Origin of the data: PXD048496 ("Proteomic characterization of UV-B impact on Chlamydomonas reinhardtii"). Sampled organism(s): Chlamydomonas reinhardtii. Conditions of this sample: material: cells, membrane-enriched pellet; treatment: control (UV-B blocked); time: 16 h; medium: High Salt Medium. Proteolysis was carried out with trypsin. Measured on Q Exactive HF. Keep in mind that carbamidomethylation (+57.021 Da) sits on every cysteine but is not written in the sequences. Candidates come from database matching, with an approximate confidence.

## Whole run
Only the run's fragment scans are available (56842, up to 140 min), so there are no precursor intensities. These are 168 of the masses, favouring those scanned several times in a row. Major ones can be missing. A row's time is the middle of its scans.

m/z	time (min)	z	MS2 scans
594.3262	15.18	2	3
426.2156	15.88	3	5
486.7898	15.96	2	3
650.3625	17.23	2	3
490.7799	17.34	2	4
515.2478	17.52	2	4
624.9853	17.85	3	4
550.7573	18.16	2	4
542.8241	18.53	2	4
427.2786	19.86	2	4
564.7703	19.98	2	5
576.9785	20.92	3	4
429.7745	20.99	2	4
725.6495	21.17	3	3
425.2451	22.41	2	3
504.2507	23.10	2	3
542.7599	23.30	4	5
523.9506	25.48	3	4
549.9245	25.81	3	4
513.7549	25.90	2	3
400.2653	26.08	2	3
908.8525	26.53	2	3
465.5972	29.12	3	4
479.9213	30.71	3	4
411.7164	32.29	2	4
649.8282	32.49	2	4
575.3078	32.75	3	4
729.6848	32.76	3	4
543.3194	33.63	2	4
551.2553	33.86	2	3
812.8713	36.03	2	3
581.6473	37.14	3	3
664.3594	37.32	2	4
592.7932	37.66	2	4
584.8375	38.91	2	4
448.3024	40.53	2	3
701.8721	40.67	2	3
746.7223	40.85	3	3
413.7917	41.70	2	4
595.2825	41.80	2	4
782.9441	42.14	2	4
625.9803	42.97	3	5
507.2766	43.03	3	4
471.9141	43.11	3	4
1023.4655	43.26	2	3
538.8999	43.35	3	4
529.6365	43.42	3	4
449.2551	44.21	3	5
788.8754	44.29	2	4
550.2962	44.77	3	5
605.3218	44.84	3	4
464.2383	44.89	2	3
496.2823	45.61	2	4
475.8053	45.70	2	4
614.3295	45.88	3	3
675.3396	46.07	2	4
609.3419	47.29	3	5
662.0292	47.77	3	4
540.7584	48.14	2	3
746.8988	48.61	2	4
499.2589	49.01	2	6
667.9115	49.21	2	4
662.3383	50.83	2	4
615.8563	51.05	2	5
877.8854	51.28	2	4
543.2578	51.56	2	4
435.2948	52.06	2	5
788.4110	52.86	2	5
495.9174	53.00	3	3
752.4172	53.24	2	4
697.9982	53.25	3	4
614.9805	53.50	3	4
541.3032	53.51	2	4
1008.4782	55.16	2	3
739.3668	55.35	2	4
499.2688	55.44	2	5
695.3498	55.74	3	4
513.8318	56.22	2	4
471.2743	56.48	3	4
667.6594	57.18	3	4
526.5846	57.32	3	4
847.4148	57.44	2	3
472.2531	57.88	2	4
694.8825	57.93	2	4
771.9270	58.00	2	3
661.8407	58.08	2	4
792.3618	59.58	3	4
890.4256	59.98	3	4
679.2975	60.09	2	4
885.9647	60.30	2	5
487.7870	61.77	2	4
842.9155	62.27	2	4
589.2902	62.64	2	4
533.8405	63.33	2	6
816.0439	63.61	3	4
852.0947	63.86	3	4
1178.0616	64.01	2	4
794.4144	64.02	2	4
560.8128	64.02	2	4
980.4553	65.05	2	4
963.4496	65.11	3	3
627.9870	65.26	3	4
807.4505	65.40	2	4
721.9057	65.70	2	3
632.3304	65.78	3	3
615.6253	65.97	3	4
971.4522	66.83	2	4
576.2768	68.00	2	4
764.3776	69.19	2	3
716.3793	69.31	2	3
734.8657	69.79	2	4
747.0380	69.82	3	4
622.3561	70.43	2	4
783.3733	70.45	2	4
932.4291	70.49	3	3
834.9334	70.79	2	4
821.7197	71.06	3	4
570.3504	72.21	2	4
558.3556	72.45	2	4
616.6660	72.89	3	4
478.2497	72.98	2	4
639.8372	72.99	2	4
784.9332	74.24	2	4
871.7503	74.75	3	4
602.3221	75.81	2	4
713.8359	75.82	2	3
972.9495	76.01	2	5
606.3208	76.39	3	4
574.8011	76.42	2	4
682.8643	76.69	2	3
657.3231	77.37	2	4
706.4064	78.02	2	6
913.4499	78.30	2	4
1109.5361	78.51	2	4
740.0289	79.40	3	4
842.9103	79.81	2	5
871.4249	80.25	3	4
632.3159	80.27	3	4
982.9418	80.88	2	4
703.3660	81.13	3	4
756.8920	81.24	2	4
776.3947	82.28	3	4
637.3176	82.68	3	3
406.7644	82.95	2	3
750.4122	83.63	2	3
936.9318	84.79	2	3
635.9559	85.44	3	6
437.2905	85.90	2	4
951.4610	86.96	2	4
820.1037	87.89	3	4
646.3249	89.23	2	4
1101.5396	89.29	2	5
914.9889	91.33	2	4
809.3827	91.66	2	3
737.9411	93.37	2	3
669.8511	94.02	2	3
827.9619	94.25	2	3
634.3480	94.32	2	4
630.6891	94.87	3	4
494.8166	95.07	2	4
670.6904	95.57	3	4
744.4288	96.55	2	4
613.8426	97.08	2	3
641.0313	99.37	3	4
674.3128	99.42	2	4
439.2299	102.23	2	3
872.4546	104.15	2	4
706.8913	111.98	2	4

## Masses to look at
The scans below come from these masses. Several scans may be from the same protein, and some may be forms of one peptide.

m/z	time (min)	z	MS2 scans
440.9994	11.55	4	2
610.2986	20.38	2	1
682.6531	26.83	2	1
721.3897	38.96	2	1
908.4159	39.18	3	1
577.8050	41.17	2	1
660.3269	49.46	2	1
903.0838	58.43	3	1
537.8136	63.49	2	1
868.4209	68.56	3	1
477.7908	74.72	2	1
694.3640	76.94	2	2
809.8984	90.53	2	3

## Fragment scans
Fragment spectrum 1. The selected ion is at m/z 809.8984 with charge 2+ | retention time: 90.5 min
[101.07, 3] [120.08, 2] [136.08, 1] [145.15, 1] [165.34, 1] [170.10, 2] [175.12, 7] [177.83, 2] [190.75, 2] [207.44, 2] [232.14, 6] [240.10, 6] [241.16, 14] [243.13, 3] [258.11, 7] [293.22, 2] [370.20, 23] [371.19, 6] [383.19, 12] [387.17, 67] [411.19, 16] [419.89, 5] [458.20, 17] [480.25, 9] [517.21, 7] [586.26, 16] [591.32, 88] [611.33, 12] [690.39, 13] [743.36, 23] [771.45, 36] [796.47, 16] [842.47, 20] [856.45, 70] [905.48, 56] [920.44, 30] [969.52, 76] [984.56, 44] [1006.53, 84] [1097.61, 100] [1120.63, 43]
Peak identities:
856.45  y7-CH4SO+
387.17  b3+
920.44  y7+
458.20  b4+
586.26  b5+
175.12  y1+
101.07  Imm-Q
120.08  Imm-F
First choice: (-17.03)-QFQAQLLQM(+15.99)IEDR
Posterior probability: 0.90
Could also be: none close
Source protein: peptidylprolyl isomerase (CHLRE_01g001750v5, A8JD56)

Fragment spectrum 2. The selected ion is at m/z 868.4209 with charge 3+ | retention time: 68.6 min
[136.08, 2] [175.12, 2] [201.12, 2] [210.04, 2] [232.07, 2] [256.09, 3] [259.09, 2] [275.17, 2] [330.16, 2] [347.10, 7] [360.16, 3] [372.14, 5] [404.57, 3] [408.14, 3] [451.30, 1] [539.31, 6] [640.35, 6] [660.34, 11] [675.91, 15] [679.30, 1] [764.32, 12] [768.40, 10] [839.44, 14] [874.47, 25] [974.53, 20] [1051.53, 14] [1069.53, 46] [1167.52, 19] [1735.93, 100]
Peak identities:
1069.53  y10+
1051.53  y10-H2O+
839.44  y8+
768.40  y7+
347.10  b3+
640.35  y5+
539.31  y4+
175.12  y1+
232.07  b2+
330.16  int(DIT)
First choice: ACDITFLDLGNNSITEAGATHLNR
Posterior probability: 0.90
Could also be: none close
Source protein: Uncharacterized protein (CHLRE_06g302700v5, A0A2K3DR45)

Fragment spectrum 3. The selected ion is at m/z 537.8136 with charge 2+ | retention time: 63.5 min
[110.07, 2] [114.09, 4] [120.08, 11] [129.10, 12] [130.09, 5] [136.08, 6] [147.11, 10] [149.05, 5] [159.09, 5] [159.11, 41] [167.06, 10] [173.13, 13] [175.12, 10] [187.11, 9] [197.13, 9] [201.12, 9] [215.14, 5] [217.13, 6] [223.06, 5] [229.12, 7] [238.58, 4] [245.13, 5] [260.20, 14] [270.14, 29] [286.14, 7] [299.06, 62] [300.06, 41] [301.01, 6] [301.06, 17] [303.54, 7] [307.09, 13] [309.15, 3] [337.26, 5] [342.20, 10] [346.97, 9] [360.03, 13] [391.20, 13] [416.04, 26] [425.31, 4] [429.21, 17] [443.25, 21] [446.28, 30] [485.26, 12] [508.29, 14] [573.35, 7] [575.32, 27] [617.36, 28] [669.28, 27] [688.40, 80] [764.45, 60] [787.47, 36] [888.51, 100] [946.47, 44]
Peak identities:
888.51  y7+
688.40  y5+
159.11  a2+
787.47  y6+
446.28  y3+
575.32  y4+
443.25  int(TVIE)
429.21  int(IEW)
260.20  y2+
129.10  y1-H2O+
147.11  y1+
342.20  int(VIE)
187.11  b2+
159.09  Imm-W
130.09  y1-NH3+
First choice: SVTVIEWLK
Posterior probability: 0.99
Could also be: none close
Source protein: peptidylprolyl isomerase (CHLRE_01g001750v5, A8JD56)

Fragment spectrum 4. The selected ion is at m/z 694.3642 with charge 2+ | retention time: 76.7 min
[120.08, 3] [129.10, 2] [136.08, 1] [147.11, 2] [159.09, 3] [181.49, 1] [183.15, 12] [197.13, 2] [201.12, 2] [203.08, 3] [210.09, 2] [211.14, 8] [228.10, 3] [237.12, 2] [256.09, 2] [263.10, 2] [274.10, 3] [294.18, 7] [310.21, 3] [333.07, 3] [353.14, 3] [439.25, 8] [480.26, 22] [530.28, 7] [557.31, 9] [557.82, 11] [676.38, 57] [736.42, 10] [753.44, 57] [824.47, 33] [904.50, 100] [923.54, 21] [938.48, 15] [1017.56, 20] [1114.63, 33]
Peak identities:
753.44  y6+
824.47  y7+
923.54  y8+
736.42  y6-NH3+
294.18  int(PPV)
120.08  Imm-F
203.08  b2+
159.09  Imm-W
First choice: AMFDVAPPVVWR
Posterior probability: 0.90
Could also be: none close
Source protein: peptidylprolyl isomerase (CHLRE_01g001750v5, A8JD56)

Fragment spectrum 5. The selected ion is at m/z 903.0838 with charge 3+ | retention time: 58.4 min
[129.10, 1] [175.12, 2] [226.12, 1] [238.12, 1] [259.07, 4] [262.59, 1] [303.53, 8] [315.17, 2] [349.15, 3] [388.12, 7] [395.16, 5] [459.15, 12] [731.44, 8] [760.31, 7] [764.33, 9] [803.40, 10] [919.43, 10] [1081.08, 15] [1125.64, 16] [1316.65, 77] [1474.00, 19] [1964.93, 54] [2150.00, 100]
Peak identities:
2150.00  y18+
1964.93  y16+
459.15  b4+
803.40  y13++
731.44  y6+
388.12  b3+
259.07  b2+
129.10  y1-H2O+
226.12  int(QP)
First choice: (-17.03)-QM(+15.99)EAVGQPFDREDMLDDVRETVK
Posterior probability: 0.90
Could also be: none close
Source protein: peptidylprolyl isomerase (CHLRE_01g001750v5, A8JD56)

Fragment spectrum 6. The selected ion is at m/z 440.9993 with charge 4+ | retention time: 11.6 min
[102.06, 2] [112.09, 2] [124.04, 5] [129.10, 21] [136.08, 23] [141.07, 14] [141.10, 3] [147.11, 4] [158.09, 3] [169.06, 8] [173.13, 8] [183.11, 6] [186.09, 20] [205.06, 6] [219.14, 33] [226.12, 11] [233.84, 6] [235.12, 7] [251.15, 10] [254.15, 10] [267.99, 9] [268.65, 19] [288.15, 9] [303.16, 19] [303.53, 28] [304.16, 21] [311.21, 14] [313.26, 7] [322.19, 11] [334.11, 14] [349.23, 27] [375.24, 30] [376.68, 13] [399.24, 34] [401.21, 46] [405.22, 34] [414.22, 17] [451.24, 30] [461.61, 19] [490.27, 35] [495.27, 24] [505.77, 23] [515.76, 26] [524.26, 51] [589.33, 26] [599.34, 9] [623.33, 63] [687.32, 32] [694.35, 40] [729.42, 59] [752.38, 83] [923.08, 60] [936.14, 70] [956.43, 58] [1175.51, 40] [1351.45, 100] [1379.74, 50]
Peak identities:
623.33  b5+
729.42  y6+
401.21  y3+
694.35  b6+
399.24  b3+
451.24  b9-H2O++
304.16  y2+
303.16  b5-H2O++
268.65  b4++
226.12  int(APG)
158.09  y1-NH3+
102.06  Imm-E
112.09  Imm-R-NH3
First choice: RIEHSAPGAITVKPER
Posterior probability: 0.90
Could also be: none close
Source protein: DDB1- and CUL4-associated factor 13 (CHLRE_07g318702v5, A0A2K3DIV8)

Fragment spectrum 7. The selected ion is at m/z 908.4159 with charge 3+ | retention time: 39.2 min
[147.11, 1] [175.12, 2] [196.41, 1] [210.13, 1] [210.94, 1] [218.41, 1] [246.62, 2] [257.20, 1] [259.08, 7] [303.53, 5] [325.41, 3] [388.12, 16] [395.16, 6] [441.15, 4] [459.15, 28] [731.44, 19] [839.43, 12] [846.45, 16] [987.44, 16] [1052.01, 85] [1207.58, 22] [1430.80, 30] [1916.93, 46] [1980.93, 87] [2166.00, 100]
Relative to scan 5, this peptide measures about 16.00 Da heavier. The peaks in common include that scan's b2+, b3+, b4+ and y6+. Shifted by that mass: that scan's y16+ to 1980.93, y18+ to 2166.00.
Peak identities:
2166.00  y18+
1980.93  y16+
1916.93  y16-CH4SO+
459.15  b4+
731.44  y6+
388.12  b3+
259.08  b2+
395.16  b4-CH4SO+
441.15  b4-H2O+
147.11  y1+
First choice: (-17.03)-QM(+15.99)EAVGQPFDREDM(+15.99)LDDVRETVK
Posterior probability: 0.90
Could also be: none close
Source protein: peptidylprolyl isomerase (CHLRE_01g001750v5, A8JD56)

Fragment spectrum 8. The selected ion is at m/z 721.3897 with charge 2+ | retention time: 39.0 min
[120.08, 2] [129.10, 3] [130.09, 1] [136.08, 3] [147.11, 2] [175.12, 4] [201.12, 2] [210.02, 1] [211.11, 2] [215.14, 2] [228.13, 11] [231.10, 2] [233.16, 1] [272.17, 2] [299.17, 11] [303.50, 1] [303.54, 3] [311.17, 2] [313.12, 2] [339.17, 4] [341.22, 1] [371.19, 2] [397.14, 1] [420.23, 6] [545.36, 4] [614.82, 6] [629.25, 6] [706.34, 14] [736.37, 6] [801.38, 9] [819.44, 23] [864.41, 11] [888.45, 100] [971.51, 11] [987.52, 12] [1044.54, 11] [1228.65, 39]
Peak identities:
888.45  y7+
987.52  y8+
1044.54  y9+
228.13  b2+
299.17  b3+
420.23  y3+
129.10  y1-H2O+
211.11  b2-NH3+
147.11  y1+
130.09  y1-NH3+
First choice: VQAVGVPIEECLK
Posterior probability: 0.99
Could also be: none close
Source protein: ERD4-related membrane protein (CHLRE_08g360600v5, A0A2K3DGI6)

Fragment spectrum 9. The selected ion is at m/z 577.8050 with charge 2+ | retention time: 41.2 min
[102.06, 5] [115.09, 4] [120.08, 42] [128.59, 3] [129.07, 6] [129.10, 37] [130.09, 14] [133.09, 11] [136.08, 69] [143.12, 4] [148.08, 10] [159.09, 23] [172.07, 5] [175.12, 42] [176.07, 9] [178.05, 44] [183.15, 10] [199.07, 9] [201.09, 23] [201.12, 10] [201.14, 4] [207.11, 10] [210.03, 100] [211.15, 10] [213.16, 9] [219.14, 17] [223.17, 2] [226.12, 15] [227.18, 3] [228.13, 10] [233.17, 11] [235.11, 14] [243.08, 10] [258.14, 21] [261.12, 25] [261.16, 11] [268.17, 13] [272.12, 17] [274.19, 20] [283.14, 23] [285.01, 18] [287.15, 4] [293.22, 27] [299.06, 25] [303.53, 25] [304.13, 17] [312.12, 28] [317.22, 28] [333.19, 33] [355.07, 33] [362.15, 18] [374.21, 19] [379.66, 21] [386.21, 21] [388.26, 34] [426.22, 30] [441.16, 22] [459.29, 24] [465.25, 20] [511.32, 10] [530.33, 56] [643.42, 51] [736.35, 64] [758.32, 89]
Peak identities:
530.33  y5+
643.42  y6+
129.10  y1-H2O+
388.26  y3+
312.12  b3+
459.29  y4+
441.16  b4+
258.14  y2-NH3+
130.09  y1-NH3+
102.06  Imm-E
First choice: (-17.03)-QEAEALAAIQK
Posterior probability: 0.75
Could also be: none close
Source protein: ERD4-related membrane protein (CHLRE_08g360600v5, A0A2K3DGI6), if the peptide is right

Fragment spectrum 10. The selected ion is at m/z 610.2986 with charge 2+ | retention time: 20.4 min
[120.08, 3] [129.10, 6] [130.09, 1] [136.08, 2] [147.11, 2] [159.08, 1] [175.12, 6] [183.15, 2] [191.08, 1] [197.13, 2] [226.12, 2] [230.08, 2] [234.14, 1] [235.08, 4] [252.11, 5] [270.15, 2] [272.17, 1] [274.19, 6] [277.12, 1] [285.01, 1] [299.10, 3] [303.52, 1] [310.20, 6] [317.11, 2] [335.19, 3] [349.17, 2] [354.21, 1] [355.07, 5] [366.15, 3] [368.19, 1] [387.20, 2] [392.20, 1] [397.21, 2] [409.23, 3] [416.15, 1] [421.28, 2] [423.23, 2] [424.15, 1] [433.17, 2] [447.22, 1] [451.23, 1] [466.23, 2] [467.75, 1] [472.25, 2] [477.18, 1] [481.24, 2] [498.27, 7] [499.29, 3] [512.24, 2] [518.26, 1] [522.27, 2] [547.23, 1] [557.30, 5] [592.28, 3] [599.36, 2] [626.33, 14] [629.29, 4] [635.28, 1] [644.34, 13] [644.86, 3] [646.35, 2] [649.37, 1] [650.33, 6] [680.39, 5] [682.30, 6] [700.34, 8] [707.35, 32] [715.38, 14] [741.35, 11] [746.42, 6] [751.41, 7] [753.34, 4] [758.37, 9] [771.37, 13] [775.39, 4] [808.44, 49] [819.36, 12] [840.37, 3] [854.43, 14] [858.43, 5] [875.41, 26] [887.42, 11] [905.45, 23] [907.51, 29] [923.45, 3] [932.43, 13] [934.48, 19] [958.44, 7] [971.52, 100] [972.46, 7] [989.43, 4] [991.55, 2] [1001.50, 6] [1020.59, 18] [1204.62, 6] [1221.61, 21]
Peak identities:
932.43  y8+
819.36  y7+
958.44  b9+
129.10  y1-H2O+
512.24  y4+
136.08  Imm-Y
270.15  b3-H2O+
147.11  y1+
349.17  y3+
130.09  y1-NH3+
First choice: STVLGSYYSDK
Posterior probability: 0.80
Could also be: M(+15.99)AFLDGAPPER (0.10)
The fragments do not clearly separate these candidates.
Source protein: Uncharacterized protein (CHLRE_03g205473v5, A0A2K3DZT0), if the peptide is right

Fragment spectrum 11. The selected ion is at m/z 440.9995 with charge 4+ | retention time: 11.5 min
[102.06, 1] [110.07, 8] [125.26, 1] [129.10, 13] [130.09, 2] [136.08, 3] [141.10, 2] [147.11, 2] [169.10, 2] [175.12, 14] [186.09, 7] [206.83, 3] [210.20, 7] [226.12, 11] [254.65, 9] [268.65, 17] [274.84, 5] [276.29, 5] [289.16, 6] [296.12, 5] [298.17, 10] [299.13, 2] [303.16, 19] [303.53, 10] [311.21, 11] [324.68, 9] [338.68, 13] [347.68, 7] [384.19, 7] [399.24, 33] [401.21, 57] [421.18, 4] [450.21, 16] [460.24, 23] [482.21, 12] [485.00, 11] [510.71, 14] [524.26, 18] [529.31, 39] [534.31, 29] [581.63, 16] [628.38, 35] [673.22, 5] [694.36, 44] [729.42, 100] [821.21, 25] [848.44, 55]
Same precursor as scan 6 and at about the same time. Recurring here: that scan's b3+, b4++, b6+, y3+ and y6+.
Peak identities:
729.42  y6+
401.21  y3+
848.44  b8+
694.36  b6+
529.31  y4+
628.38  y5+
399.24  b3+
534.31  y10++
460.24  b9++
303.16  b5-H2O++
268.65  b4++
175.12  y1+
338.68  b6-H2O++
226.12  int(APG)
110.07  Imm-H
384.19  y3-NH3+
347.68  b6++
169.10  int(AP)
141.10  int(AP-CO)
102.06  Imm-E
First choice: RIEHSAPGAITVKPER
Posterior probability: 0.99
Could also be: none close
Source protein: DDB1- and CUL4-associated factor 13 (CHLRE_07g318702v5, A0A2K3DIV8)

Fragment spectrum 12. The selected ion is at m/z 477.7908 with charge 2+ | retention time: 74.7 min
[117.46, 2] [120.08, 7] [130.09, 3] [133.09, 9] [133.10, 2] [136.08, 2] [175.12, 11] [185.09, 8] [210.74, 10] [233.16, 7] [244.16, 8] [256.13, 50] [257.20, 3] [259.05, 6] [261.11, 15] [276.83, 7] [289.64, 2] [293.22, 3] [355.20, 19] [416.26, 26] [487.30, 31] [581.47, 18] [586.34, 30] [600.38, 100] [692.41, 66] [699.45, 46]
Peak identities:
600.38  y6+
256.13  b3+
699.45  y7+
487.30  y5+
416.26  y4+
355.20  b4+
175.12  y1+
185.09  b2+
First choice: (+27.99)-GVAVLAGALR
Posterior probability: 0.90
Could also be: none close
Source protein: Uncharacterized protein (CHLRE_06g302700v5, A0A2K3DR45)

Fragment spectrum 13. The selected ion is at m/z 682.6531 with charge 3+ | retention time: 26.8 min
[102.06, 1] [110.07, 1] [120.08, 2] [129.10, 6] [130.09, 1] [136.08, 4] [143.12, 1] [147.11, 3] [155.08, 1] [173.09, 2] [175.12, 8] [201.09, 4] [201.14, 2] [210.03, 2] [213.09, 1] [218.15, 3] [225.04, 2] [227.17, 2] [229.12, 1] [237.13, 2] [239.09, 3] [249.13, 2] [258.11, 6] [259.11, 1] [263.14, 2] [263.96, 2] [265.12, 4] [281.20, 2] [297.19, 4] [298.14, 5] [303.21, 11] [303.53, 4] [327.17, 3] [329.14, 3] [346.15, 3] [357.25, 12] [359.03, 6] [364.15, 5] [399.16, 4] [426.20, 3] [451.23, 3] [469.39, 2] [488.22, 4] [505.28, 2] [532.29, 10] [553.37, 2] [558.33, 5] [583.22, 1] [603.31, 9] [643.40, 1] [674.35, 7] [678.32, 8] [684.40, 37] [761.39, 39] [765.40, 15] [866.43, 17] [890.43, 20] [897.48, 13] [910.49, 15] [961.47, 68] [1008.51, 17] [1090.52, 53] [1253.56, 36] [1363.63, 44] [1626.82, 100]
Peak identities:
961.47  y10+
1090.52  y11+
761.39  y8+
1253.56  y12+
890.43  y9+
303.21  y2+
532.29  y5+
603.31  y6+
175.12  y1+
674.35  y7+
364.15  int(SEF)
298.14  b3-H2O+
201.09  int(EA)
265.12  int(TY)
136.08  Imm-Y
237.13  int(TY-CO)
173.09  int(AT)
120.08  Imm-F
102.06  Imm-E
155.08  int(AT-H2O)
First choice: VSEFASATYEAESAAGGDKR
Posterior probability: 0.99
Could also be: none close
Source protein: ERD4-related membrane protein (CHLRE_08g360600v5, A0A2K3DGI6)

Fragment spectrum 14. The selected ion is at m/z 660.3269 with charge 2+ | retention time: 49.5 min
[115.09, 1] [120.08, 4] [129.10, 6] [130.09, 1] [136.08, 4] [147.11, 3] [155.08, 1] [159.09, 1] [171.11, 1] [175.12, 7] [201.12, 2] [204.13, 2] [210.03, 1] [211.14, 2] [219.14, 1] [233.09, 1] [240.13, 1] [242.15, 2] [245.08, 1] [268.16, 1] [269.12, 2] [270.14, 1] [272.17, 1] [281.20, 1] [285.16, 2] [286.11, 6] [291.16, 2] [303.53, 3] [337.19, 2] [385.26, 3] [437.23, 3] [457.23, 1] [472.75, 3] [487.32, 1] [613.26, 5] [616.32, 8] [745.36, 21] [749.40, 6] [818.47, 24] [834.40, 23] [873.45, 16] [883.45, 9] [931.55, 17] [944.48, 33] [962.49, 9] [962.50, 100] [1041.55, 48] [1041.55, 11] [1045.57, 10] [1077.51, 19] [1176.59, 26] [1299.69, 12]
Peak identities:
944.48  y7+
745.36  y5+
873.45  y6+
1041.55  y8+
616.32  y4+
175.12  y1+
136.08  Imm-Y
120.08  Imm-F
437.23  y6++
472.75  y7++
First choice: YDPAKEFFFR
Posterior probability: 0.99
Could also be: none close
Source protein: peptidylprolyl isomerase (CHLRE_01g001750v5, A8JD56)

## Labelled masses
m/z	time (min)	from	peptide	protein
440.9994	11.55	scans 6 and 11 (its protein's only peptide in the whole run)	RIEHSAPGAITVKPER	DDB1- and CUL4-associated factor 13 (A0A2K3DIV8) (rests on one peptide)
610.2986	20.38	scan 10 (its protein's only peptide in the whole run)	STVLGSYYSDK (uncertain)	Uncharacterized protein (A0A2K3DZT0), if the peptide is right (rests on one peptide)
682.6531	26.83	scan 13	VSEFASATYEAESAAGGDKR	ERD4-related membrane protein (A0A2K3DGI6)
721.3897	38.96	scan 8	VQAVGVPIEECLK	ERD4-related membrane protein (A0A2K3DGI6)
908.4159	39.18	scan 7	(-17.03)-QM(+15.99)EAVGQPFDREDM(+15.99)LDDVRETVK	peptidylprolyl isomerase (A8JD56)
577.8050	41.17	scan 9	(-17.03)-QEAEALAAIQK (uncertain)	ERD4-related membrane protein (A0A2K3DGI6), if the peptide is right
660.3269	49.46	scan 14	YDPAKEFFFR	peptidylprolyl isomerase (A8JD56)
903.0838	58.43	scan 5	(-17.03)-QM(+15.99)EAVGQPFDREDMLDDVRETVK	peptidylprolyl isomerase (A8JD56)
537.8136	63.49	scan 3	SVTVIEWLK	peptidylprolyl isomerase (A8JD56)
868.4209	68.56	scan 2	ACDITFLDLGNNSITEAGATHLNR	Uncharacterized protein (A0A2K3DR45)
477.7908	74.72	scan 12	(+27.99)-GVAVLAGALR	Uncharacterized protein (A0A2K3DR45)
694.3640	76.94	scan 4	AMFDVAPPVVWR	peptidylprolyl isomerase (A8JD56)
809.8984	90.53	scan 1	(-17.03)-QFQAQLLQM(+15.99)IEDR	peptidylprolyl isomerase (A8JD56)

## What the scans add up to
- Scans 1, 3, 4, 5, 7 and 14: 5 peptides of peptidylprolyl isomerase (CHLRE_01g001750v5, A8JD56). These scans cover residues 191-212, 415-427 and 490-521 of its 548 residues.
- Scans 2 and 12: 2 peptides of Uncharacterized protein (CHLRE_06g302700v5, A0A2K3DR45). These scans cover residues 314-337 and 387-396 of its 557 residues.
- Scans 8 and 13: 2 peptides of ERD4-related membrane protein (CHLRE_08g360600v5, A0A2K3DGI6). These scans cover residues 500-519 and 545-557 of its 1481 residues. Scan 9 may belong here too.